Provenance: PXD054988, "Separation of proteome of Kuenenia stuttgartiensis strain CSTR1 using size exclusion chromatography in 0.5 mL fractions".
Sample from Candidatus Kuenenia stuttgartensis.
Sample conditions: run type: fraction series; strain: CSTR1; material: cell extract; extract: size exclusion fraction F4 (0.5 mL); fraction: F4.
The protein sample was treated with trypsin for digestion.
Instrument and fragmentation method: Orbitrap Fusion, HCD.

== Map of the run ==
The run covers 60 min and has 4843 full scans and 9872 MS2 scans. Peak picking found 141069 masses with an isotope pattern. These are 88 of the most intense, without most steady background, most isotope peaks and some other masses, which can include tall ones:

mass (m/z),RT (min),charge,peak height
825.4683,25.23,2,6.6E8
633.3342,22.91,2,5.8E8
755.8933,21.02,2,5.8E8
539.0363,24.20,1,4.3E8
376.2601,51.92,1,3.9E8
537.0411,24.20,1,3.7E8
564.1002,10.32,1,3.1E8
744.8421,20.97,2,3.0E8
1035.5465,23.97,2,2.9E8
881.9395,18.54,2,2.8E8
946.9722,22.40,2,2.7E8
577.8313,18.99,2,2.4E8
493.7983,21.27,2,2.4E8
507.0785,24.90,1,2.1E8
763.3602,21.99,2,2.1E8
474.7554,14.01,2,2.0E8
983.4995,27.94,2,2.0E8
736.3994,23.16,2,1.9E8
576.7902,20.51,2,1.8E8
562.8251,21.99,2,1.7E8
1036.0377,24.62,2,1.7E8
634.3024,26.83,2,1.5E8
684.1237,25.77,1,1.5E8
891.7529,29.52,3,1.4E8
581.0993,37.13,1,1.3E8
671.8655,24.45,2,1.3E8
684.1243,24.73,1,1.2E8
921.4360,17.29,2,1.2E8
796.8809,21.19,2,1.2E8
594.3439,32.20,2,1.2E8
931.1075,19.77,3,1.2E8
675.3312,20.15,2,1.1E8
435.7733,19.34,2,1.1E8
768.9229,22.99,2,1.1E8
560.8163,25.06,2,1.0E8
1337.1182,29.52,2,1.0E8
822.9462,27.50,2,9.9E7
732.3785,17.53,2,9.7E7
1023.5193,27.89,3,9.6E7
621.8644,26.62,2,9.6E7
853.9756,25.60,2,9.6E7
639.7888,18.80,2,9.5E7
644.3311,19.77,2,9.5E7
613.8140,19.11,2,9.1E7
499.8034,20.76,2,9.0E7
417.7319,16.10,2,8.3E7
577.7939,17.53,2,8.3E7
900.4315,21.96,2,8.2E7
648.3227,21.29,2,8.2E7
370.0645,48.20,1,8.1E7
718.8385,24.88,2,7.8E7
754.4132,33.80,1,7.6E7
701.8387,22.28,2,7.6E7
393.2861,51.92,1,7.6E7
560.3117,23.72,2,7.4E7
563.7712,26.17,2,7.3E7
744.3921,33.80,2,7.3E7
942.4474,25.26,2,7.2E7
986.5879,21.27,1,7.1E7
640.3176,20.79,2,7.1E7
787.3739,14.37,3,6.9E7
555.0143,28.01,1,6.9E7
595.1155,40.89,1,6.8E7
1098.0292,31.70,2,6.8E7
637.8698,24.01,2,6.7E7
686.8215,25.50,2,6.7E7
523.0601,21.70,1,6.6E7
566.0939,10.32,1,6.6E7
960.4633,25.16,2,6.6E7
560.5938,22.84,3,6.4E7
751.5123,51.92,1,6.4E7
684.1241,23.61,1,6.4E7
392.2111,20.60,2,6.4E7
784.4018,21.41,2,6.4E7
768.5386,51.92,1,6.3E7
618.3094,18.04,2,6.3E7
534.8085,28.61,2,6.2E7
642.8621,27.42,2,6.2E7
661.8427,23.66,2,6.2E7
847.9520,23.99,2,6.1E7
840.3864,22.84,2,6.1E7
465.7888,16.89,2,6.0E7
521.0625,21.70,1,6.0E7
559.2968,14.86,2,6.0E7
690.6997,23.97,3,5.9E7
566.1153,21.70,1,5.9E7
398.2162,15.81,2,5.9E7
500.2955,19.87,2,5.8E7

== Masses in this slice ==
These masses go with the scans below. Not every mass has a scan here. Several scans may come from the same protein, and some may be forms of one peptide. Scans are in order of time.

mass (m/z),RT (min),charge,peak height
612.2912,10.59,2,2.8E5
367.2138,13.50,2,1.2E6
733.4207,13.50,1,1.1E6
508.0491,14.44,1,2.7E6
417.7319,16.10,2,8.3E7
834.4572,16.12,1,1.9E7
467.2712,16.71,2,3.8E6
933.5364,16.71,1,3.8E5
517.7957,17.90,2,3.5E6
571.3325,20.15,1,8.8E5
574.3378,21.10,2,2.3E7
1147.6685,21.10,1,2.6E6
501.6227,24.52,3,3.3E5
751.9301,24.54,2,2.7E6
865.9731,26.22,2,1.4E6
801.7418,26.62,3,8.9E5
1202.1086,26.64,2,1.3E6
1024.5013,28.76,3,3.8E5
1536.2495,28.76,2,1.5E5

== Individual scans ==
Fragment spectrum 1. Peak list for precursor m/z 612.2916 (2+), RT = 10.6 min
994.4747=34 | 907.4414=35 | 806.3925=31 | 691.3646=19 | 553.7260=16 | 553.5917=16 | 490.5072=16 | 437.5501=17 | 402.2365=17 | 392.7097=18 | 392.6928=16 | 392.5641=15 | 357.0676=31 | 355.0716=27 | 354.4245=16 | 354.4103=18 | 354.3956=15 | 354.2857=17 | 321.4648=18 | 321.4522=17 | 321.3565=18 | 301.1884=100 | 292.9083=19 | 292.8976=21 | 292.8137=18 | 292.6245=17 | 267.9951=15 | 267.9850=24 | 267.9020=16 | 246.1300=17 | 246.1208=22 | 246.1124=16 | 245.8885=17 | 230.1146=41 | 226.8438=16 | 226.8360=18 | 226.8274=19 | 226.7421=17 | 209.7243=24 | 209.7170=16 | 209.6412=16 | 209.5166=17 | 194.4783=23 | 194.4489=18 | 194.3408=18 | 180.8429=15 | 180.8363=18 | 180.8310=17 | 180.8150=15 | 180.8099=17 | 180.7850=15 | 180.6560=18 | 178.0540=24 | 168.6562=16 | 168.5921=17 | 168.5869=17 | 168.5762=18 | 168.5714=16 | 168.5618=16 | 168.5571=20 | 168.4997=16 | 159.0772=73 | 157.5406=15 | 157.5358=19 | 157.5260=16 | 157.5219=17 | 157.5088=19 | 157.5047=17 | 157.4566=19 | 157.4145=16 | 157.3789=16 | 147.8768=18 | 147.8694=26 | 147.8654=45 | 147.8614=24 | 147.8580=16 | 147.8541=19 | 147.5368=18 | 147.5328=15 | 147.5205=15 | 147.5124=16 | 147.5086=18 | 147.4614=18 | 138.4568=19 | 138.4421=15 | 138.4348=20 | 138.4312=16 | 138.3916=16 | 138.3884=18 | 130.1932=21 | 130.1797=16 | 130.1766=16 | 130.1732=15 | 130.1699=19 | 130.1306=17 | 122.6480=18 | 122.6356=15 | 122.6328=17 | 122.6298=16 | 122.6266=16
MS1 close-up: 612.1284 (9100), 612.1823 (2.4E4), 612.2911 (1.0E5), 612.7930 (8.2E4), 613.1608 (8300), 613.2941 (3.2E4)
Rank 1: unidentified

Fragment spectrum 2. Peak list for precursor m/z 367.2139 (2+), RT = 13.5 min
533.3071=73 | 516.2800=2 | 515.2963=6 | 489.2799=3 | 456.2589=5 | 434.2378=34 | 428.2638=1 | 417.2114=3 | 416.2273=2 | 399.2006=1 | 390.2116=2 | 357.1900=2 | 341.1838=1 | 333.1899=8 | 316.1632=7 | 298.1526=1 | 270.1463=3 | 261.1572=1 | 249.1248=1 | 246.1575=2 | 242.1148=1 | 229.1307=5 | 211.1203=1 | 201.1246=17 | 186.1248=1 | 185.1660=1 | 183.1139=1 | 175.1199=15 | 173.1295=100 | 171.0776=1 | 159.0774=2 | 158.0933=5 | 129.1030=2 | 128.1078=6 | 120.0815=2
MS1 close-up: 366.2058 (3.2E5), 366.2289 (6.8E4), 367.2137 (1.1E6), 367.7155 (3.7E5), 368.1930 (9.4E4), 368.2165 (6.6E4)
Rank 1: SIVTSAR
Match confidence: 99%
Close rivals: none in contention
Source protein: S-layer protein (KsCSTR_09970, A0A6G7GLF5, Kuenenia stuttgartiensis)
Peak identities: 175.1199: y1, 246.1575: y2, 333.1899: y3, 434.2378: y4, 533.3071: y5, 201.1246: b2, 158.0933: y1-NH3, 229.1307: y2-NH3, 316.1632: y3-NH3, 416.2273: y4-H2O, 417.2114: y4-NH3, 515.2963: y5-H2O, 516.2800: y5-NH3, 183.1139: b2-H2O, 173.1295: a2, 159.0774: internal SA

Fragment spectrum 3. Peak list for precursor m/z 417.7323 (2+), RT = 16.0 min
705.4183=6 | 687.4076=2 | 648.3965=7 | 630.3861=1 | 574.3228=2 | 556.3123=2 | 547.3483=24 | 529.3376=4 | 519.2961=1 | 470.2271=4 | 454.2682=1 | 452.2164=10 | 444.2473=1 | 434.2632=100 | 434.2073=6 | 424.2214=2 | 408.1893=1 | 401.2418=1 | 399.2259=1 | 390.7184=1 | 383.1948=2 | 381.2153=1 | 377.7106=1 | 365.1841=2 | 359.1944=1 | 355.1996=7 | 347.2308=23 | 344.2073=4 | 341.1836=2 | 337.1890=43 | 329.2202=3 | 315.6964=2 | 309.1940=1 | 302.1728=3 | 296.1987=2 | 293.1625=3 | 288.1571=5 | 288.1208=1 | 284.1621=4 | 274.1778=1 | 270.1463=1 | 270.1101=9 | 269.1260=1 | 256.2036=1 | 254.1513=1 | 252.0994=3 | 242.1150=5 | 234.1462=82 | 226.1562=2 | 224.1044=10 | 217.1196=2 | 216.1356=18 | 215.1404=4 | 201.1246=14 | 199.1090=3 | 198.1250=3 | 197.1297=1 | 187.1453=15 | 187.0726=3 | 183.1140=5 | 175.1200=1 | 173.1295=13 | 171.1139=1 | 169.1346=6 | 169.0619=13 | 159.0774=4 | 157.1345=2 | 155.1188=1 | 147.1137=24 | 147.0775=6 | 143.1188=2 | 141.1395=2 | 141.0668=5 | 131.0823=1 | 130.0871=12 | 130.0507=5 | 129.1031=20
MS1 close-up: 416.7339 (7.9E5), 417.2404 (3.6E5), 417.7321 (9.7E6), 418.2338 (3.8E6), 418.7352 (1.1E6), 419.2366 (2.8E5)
Rank 1: EGTLSLSK
Match confidence: 99%
Close rivals: none in contention
Source protein: S-layer protein (KsCSTR_09970, A0A6G7GLF5, Kuenenia stuttgartiensis)
Peak identities: 147.1137: y1, 234.1462: y2, 347.2308: y3, 434.2632: y4, 547.3483: y5, 274.1778: y5(2+), 648.3965: y6, 705.4183: y7, 187.0726: b2, 288.1208: b3, 129.1031: y1-H2O, 130.0871: y1-NH3, 216.1356: y2-H2O, 217.1196: y2-NH3, 329.2202: y3-H2O, 529.3376: y5-H2O, 630.3861: y6-H2O, 315.6964: y6-H2O(2+), 687.4076: y7-H2O, 344.2073: y7-H2O(2+), 169.0619: b2-H2O, 270.1101: b3-H2O, 383.1948: b4-H2O, 470.2271: b5-H2O, 159.0774: a2, 173.1295: internal LS-CO, 183.1140: internal LS-H2O, 187.1453: internal TL-CO, 197.1297: internal TL-H2O, 201.1246: internal LS, 215.1404: internal TL, 270.1463: internal SLS-H2O, 284.1621: internal TLS-H2O, 288.1571: internal SLS, 302.1728: internal TLS, 359.1944: internal GTLS, 401.2418: internal LSLS

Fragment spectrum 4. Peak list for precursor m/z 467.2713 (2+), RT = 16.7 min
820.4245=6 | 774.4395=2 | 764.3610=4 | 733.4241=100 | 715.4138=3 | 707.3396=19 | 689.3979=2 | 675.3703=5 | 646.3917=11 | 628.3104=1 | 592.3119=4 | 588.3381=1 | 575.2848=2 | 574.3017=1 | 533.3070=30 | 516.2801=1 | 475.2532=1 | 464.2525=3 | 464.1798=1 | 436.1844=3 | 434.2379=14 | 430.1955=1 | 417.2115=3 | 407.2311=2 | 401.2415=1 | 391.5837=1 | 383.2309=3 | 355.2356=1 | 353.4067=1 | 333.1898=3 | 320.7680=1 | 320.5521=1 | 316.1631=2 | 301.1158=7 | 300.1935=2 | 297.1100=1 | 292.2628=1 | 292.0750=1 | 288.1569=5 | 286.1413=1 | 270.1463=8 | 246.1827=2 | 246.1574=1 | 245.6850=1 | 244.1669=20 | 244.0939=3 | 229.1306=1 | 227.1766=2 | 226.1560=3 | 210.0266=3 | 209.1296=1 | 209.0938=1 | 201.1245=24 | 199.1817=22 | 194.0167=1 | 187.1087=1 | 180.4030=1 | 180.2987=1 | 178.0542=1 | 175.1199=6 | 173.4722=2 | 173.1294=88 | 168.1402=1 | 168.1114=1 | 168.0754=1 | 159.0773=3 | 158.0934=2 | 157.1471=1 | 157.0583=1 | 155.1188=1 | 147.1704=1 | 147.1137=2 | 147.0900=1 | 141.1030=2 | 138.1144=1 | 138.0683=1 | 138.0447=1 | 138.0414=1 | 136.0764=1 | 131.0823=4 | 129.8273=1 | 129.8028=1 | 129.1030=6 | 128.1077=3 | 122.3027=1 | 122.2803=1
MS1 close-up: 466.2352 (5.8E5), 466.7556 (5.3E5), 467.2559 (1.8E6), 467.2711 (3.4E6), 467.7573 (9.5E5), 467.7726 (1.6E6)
Relative to scan 2, this peptide measures about 200.11 Da heavier. Recurring here: that scan's y1, y2, y3, y4 and y5. Shifted by that mass: scan 2's b2 to 401.2415 (b4 here).
Rank 1: TVSIVTSAR
Match confidence: 99%
Close rivals: none in contention
Source protein: S-layer protein (KsCSTR_09970, A0A6G7GLF5, Kuenenia stuttgartiensis)
Peak identities: 175.1199: y1, 246.1574: y2, 333.1898: y3, 434.2379: y4, 533.3070: y5, 646.3917: y6, 733.4241: y7, 201.1245: b2, 288.1569: b3, 401.2415: b4, 158.0934: y1-NH3, 229.1306: y2-NH3, 316.1631: y3-NH3, 417.2115: y4-NH3, 516.2801: y5-NH3, 715.4138: y7-H2O, 270.1463: b3-H2O, 383.2309: b4-H2O, 173.1294: a2, 131.0823: internal SA-CO, 159.0773: internal SA, 187.1087: internal VS, 300.1935: internal VSI

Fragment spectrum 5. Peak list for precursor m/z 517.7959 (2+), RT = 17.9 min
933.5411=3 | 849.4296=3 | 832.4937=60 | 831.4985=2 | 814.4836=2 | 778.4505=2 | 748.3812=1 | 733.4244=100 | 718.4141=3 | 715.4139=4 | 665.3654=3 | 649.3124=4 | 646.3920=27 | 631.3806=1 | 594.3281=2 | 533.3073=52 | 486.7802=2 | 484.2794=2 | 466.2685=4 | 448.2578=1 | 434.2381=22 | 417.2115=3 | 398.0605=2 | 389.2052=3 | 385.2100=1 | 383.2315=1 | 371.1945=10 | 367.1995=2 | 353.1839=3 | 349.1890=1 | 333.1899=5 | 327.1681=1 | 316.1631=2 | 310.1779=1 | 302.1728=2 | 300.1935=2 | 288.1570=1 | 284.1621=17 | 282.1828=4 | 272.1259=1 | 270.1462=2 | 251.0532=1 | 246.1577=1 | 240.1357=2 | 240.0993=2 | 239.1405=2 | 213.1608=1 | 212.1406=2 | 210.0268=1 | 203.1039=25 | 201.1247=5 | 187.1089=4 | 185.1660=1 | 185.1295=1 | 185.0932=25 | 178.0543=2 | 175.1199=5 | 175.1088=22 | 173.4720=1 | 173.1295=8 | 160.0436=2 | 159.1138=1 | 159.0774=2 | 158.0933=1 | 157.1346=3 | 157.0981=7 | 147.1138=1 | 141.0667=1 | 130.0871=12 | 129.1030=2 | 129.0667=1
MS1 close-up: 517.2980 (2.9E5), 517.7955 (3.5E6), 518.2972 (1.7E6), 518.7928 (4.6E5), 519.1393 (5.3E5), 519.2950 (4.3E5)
Relative to scan 4, this peptide measures about 101.05 Da heavier. The peaks in common include that scan's y1, y2, y3, y4, y5, y6 and y7. Shifted by that mass: scan 4's b2 to 302.1728 (b3 here), b3 to 389.2052 (b4 here).
Rank 1: TTVSIVTSAR
Match confidence: 99%
Close rivals: none in contention
Source protein: S-layer protein (KsCSTR_09970, A0A6G7GLF5, Kuenenia stuttgartiensis)
Peak identities: 175.1199: y1, 246.1577: y2, 333.1899: y3, 434.2381: y4, 533.3073: y5, 646.3920: y6, 733.4244: y7, 832.4937: y8, 933.5411: y9, 203.1039: b2, 302.1728: b3, 389.2052: b4, 158.0933: y1-NH3, 316.1631: y3-NH3, 417.2115: y4-NH3, 715.4139: y7-H2O, 814.4836: y8-H2O, 185.0932: b2-H2O, 284.1621: b3-H2O, 371.1945: b4-H2O, 484.2794: b5-H2O, 175.1088: a2, 141.0667: internal SA-H2O, 159.0774: internal SA, 159.1138: internal VS-CO, 173.1295: internal TV-CO, 185.1660: internal IV-CO, 187.1089: internal VS, 201.1247: internal TV, 213.1608: internal IV, 270.1462: internal TVS-H2O, 282.1828: internal VSI-H2O, 288.1570: internal TVS, 300.1935: internal VSI

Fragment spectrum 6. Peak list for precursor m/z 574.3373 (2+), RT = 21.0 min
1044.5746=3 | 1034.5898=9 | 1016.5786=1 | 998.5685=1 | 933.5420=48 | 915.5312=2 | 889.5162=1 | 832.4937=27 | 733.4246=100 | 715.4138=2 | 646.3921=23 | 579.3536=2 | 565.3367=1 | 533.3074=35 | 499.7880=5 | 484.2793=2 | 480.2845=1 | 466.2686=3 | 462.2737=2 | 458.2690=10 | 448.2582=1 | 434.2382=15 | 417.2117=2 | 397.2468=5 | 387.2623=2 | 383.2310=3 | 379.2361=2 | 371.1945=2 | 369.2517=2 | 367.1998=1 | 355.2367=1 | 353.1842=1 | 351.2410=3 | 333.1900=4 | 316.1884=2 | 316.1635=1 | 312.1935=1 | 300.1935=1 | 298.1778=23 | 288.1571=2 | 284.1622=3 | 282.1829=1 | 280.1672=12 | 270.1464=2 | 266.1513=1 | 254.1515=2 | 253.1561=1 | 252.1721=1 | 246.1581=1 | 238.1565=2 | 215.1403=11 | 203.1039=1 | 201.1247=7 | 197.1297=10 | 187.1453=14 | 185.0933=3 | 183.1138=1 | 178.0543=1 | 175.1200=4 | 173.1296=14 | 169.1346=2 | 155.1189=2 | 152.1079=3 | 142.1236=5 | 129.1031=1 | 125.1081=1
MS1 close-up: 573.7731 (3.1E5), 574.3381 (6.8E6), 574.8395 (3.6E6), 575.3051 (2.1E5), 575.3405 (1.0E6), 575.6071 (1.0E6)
Compared with scan 5, this peptide measures about 113.08 Da heavier. The peaks in common include that scan's y2, y3, y4, y5, y6, y7, y8 and y9. Shifted by that mass: that scan's b2 to 316.1884 (b3 here).
Rank 1: LTTVSIVTSAR
Match confidence: 99%
Close rivals: none in contention
Source protein: S-layer protein (KsCSTR_09970, A0A6G7GLF5, Kuenenia stuttgartiensis)
Peak identities: 175.1200: y1, 246.1581: y2, 333.1900: y3, 434.2382: y4, 533.3074: y5, 646.3921: y6, 733.4246: y7, 832.4937: y8, 933.5420: y9, 1034.5898: y10, 215.1403: b2, 316.1884: b3, 316.1635: y3-NH3, 417.2117: y4-NH3, 715.4138: y7-H2O, 915.5312: y9-H2O, 458.2690: y9-H2O(2+), 1016.5786: y10-H2O, 197.1297: b2-H2O, 298.1778: b3-H2O, 397.2468: b4-H2O, 484.2793: b5-H2O, 187.1453: a2, 565.3367: precursor-H2O(2+), 173.1296: internal TV-CO, 183.1138: internal TV-H2O, 185.0933: internal TT-H2O, 201.1247: internal TV, 203.1039: internal TT, 270.1464: internal TVS-H2O, 282.1829: internal VSI-H2O, 288.1571: internal TVS, 300.1935: internal VSI

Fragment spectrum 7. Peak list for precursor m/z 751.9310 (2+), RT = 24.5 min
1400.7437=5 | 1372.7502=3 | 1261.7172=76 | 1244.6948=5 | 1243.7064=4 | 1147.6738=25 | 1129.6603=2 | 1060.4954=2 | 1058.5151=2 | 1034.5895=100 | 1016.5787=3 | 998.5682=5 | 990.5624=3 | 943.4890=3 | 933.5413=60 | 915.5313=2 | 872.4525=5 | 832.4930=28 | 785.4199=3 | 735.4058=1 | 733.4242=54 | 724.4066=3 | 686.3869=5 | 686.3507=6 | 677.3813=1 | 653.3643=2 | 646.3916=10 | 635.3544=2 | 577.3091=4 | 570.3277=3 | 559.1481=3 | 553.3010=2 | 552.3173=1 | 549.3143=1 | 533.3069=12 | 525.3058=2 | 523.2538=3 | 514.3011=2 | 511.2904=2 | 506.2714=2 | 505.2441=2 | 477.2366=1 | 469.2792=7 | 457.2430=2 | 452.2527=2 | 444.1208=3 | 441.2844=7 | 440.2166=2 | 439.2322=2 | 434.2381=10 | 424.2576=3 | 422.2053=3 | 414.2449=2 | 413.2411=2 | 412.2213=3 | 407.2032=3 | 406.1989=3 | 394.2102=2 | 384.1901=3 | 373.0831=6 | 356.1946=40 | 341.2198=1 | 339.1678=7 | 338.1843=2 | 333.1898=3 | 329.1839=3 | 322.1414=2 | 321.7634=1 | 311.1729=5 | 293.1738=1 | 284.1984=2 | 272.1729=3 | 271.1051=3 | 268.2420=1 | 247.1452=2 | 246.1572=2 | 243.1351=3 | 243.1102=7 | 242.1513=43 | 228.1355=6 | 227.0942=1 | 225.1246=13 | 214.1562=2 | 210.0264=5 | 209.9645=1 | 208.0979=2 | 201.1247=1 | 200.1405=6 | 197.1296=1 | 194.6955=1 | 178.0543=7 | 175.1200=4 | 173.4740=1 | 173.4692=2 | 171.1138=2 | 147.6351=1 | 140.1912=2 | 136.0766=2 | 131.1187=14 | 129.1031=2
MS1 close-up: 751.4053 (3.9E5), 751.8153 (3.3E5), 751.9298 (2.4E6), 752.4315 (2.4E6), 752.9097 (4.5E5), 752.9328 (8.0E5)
Relative to scan 6, the neutral mass is about 355.19 Da heavier. Shared peaks include that scan's y3, y4, y5, y6, y7, y8, y9 and y10. Moved by the same mass: scan 6's b2 to 570.3277 (b5 here).
Rank 1: LQNLTTVSIVTSAR
Match confidence: 99%
Close rivals: none in contention
Source protein: S-layer protein (KsCSTR_09970, A0A6G7GLF5, Kuenenia stuttgartiensis)
Peak identities: 175.1200: y1, 246.1572: y2, 333.1898: y3, 434.2381: y4, 533.3069: y5, 646.3916: y6, 733.4242: y7, 832.4930: y8, 933.5413: y9, 1034.5895: y10, 1147.6738: y11, 1261.7172: y12, 242.1513: b2, 356.1946: b3, 469.2792: b4, 570.3277: b5, 915.5313: y9-H2O, 1016.5787: y10-H2O, 1129.6603: y11-H2O, 1243.7064: y12-H2O, 1244.6948: y12-NH3, 1372.7502: y13-NH3, 686.3869: y13-H2O(2+), 225.1246: b2-NH3, 338.1843: b3-H2O, 339.1678: b3-NH3, 452.2527: b4-NH3, 552.3173: b5-H2O, 553.3010: b5-NH3, 653.3643: b6-H2O, 214.1562: a2, 441.2844: a4, 200.1405: internal NL-CO, 201.1247: internal TV, 228.1355: internal NL, 243.1102: internal QN, 311.1729: internal NLT-H2O, 329.1839: internal NLT, 457.2430: internal QNLT

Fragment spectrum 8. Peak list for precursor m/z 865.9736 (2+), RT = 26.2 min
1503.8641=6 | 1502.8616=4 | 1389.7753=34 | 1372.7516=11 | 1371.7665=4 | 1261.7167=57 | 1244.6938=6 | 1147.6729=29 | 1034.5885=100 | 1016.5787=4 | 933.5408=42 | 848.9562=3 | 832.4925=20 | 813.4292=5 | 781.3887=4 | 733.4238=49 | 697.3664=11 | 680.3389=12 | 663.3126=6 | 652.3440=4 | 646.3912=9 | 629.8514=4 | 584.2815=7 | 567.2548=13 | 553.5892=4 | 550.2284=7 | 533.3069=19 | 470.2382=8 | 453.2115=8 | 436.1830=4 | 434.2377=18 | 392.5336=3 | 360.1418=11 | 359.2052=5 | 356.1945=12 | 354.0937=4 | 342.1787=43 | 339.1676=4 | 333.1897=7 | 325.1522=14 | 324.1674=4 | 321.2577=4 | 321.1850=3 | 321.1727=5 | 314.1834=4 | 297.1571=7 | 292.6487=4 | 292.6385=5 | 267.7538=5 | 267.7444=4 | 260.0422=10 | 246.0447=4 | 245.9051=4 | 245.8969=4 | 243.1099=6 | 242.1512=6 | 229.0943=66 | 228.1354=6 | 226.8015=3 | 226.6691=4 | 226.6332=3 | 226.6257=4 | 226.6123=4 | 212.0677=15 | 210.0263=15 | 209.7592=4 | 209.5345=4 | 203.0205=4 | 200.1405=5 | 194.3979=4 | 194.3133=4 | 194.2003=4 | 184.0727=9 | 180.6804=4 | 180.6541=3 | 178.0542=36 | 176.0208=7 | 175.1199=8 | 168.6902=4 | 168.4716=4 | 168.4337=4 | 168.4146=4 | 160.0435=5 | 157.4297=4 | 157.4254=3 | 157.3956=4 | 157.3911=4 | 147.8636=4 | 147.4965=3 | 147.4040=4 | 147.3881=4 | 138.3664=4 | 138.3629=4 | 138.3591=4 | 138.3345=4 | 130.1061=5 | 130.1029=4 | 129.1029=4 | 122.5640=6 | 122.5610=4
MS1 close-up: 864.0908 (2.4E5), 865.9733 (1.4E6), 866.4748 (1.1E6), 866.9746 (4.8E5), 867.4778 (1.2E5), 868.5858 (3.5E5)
Relative to scan 7, the neutral mass is about 228.09 Da heavier. Recurring here: that scan's y5, y6, y7, y8, y9, y10, y11 and y12. Moved by the same mass: that scan's b2 to 470.2382 (b4 here), b3 to 584.2815 (b5 here), b4 to 697.3664 (b6 here).
Rank 1: NNLQNLTTVSIVTSAR
Match confidence: 99%
Close rivals: none in contention
Source protein: S-layer protein (KsCSTR_09970, A0A6G7GLF5, Kuenenia stuttgartiensis)
Peak identities: 175.1199: y1, 333.1897: y3, 434.2377: y4, 533.3069: y5, 646.3912: y6, 733.4238: y7, 832.4925: y8, 933.5408: y9, 1034.5885: y10, 1147.6729: y11, 1261.7167: y12, 1389.7753: y13, 1502.8616: y14, 229.0943: b2, 342.1787: b3, 470.2382: b4, 584.2815: b5, 697.3664: b6, 1016.5787: y10-H2O, 1244.6938: y12-NH3, 1371.7665: y13-H2O, 1372.7516: y13-NH3, 212.0677: b2-NH3, 324.1674: b3-H2O, 325.1522: b3-NH3, 453.2115: b4-NH3, 567.2548: b5-NH3, 680.3389: b6-NH3, 781.3887: b7-NH3, 314.1834: a3, 200.1405: internal NL-CO, 228.1354: internal NL, 242.1512: internal LQ, 243.1099: internal QN, 356.1945: internal NLQ, 1503.8641: y14 isotope

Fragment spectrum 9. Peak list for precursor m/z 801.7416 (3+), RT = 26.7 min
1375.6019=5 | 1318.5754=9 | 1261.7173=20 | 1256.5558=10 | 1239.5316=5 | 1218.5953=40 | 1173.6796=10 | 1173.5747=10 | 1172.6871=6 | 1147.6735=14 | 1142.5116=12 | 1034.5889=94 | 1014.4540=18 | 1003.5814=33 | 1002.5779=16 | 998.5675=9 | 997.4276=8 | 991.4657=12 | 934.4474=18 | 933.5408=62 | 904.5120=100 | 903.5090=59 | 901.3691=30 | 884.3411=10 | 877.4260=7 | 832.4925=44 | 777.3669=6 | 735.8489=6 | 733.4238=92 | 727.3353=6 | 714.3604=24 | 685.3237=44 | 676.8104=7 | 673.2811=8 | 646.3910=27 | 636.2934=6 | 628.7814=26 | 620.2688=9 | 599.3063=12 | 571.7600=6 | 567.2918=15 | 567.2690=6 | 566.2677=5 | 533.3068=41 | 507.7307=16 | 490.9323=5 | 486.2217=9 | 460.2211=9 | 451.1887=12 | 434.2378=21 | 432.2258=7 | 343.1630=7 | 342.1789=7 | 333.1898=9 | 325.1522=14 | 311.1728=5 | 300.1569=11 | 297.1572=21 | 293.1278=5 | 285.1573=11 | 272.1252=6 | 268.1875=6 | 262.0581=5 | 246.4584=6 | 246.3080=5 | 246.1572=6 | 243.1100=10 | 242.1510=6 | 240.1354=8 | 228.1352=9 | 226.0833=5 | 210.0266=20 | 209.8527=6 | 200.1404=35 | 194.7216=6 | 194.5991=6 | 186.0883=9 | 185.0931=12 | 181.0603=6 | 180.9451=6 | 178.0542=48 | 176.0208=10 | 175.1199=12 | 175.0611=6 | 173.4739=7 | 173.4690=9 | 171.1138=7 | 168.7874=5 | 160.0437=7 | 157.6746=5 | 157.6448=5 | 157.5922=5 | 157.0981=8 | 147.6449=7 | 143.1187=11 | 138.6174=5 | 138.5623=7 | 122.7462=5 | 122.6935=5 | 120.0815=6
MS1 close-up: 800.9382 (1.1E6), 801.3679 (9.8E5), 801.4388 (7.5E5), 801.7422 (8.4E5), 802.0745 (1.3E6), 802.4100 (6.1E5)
Relative to scan 8, the neutral mass is about 672.27 Da heavier. The peaks in common include that scan's y5, y6, y7, y8, y9, y10, y11 and y12. Shifted by that mass: scan 8's b2 to 901.3691 (b9 here), b3 to 1014.4540 (b10 here), b4 to 1142.5116 (b11 here), b5 to 1256.5558 (b12 here).
Rank 1: SPSASNENNLQNLTTVSIVTSAR
Match confidence: 99%
Close rivals: none in contention
Source protein: S-layer protein (KsCSTR_09970, A0A6G7GLF5, Kuenenia stuttgartiensis)
Peak identities: 175.1199: y1, 246.1572: y2, 333.1898: y3, 434.2378: y4, 533.3068: y5, 646.3910: y6, 733.4238: y7, 832.4925: y8, 933.5408: y9, 1034.5889: y10, 1147.6735: y11, 1261.7173: y12, 185.0931: b2, 272.1252: b3, 343.1630: b4, 673.2811: b7, 901.3691: b9, 1014.4540: b10, 1142.5116: b11, 1256.5558: b12, 325.1522: b4-H2O, 884.3411: b9-NH3, 997.4276: b10-NH3, 1239.5316: b12-NH3, 157.0981: a2, 342.1789: internal NNL

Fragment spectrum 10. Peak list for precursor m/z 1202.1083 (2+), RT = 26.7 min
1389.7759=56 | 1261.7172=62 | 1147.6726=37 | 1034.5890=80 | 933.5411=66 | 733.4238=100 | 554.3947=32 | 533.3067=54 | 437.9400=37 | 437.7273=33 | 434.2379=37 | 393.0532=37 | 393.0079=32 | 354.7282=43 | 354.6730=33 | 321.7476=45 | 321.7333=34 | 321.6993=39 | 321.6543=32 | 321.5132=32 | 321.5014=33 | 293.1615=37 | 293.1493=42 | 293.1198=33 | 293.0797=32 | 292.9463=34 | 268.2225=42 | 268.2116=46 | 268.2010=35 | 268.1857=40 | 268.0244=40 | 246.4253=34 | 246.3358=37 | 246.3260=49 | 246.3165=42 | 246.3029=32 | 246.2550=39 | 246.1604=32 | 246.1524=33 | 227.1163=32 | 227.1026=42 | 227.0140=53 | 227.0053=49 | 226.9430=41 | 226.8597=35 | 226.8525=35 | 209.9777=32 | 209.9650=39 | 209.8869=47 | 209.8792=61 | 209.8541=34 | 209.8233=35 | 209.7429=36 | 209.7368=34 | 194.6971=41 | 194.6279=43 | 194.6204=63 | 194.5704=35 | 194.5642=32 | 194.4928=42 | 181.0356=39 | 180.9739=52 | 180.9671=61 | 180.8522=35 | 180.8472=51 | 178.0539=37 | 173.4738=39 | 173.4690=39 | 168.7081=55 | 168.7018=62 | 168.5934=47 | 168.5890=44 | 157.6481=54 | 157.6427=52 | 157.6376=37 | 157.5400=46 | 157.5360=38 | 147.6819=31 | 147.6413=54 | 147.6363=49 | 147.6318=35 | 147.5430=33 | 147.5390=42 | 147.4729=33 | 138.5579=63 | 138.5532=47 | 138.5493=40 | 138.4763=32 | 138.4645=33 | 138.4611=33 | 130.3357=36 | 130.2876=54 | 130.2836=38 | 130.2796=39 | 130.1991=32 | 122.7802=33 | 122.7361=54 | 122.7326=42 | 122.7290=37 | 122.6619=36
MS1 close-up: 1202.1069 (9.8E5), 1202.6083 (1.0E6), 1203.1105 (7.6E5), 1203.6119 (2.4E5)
The same neutral mass as scan 9, in a different charge state and at about the same time. Recurring here: that scan's y4, y5, y7, y9, y10, y11 and y12.
Rank 1: SPSASNENNLQNLTTVSIVTSAR
Match confidence: 90%
Close rivals: none in contention
Source protein: S-layer protein (KsCSTR_09970, A0A6G7GLF5, Kuenenia stuttgartiensis)
Peak identities: 434.2379: y4, 533.3067: y5, 733.4238: y7, 933.5411: y9, 1034.5890: y10, 1147.6726: y11, 1261.7172: y12, 1389.7759: y13

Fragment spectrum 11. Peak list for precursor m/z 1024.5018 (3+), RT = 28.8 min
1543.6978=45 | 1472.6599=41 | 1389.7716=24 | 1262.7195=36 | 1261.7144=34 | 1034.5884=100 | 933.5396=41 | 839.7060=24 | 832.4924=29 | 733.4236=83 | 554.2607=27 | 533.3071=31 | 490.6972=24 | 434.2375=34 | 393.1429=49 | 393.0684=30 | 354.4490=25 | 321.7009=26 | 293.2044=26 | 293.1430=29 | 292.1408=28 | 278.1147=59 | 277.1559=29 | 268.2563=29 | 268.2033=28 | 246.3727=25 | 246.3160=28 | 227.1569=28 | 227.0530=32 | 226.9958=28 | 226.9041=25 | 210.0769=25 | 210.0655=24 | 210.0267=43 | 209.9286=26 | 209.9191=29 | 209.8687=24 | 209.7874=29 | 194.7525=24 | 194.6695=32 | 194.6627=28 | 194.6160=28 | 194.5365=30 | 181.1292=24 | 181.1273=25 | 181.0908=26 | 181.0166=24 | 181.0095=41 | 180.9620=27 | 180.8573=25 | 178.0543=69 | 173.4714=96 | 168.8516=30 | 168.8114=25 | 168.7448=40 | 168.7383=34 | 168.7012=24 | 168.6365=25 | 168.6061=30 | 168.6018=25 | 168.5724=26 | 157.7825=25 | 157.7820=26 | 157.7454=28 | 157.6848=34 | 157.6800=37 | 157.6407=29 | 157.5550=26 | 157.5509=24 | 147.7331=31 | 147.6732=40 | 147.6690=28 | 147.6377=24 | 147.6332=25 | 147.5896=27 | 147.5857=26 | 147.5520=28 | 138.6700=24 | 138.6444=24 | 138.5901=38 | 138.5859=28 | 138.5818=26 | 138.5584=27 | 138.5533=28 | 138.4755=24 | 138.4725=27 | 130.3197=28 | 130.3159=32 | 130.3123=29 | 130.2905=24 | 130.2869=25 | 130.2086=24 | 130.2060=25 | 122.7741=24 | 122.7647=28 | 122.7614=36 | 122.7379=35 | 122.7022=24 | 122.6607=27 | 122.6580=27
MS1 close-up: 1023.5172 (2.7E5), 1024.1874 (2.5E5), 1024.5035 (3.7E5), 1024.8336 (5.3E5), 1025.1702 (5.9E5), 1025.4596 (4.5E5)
Relative to scan 9, the neutral mass is about 668.28 Da heavier. Shared peaks include scan 9's y4, y5, y7, y8, y9, y10 and y12.
Rank 1: IYYNDSPSASNENNLQNLTTVSIVTSAR
Match confidence: 90%
Close rivals: none in contention
Source protein: S-layer protein (KsCSTR_09970, A0A6G7GLF5, Kuenenia stuttgartiensis)
Peak identities: 434.2375: y4, 533.3071: y5, 733.4236: y7, 832.4924: y8, 933.5396: y9, 1034.5884: y10, 1261.7144: y12, 1389.7716: y13, 277.1559: b2, 554.2607: b4, 1262.7195: y12 isotope

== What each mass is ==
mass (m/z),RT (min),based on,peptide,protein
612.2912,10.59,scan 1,unlabelled,-
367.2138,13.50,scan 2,SIVTSAR,S-layer protein (A0A6G7GLF5)
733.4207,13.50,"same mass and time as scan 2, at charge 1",SIVTSAR,S-layer protein (A0A6G7GLF5)
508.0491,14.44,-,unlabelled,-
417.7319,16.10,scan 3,EGTLSLSK,S-layer protein (A0A6G7GLF5)
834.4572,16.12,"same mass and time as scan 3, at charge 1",EGTLSLSK,S-layer protein (A0A6G7GLF5)
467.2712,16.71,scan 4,TVSIVTSAR,S-layer protein (A0A6G7GLF5)
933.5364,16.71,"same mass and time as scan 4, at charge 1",TVSIVTSAR,S-layer protein (A0A6G7GLF5)
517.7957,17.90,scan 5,TTVSIVTSAR,S-layer protein (A0A6G7GLF5)
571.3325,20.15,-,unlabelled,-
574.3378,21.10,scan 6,LTTVSIVTSAR,S-layer protein (A0A6G7GLF5)
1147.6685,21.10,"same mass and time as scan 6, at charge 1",LTTVSIVTSAR,S-layer protein (A0A6G7GLF5)
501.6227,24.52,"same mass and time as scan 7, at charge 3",LQNLTTVSIVTSAR,S-layer protein (A0A6G7GLF5)
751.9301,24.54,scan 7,LQNLTTVSIVTSAR,S-layer protein (A0A6G7GLF5)
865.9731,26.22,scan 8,NNLQNLTTVSIVTSAR,S-layer protein (A0A6G7GLF5)
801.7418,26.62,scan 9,SPSASNENNLQNLTTVSIVTSAR,S-layer protein (A0A6G7GLF5)
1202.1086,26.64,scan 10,SPSASNENNLQNLTTVSIVTSAR,S-layer protein (A0A6G7GLF5)
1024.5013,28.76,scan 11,IYYNDSPSASNENNLQNLTTVSIVTSAR,S-layer protein (A0A6G7GLF5)
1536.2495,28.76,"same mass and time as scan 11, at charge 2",IYYNDSPSASNENNLQNLTTVSIVTSAR,S-layer protein (A0A6G7GLF5)

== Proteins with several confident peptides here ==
- Scans 2, 3, 4, 5, 6, 7, 8, 9, 10 and 11: 9 peptides of S-layer protein (KsCSTR_09970, A0A6G7GLF5, Kuenenia stuttgartiensis). These scans cover residues 1000-1035 of its 1563 residues.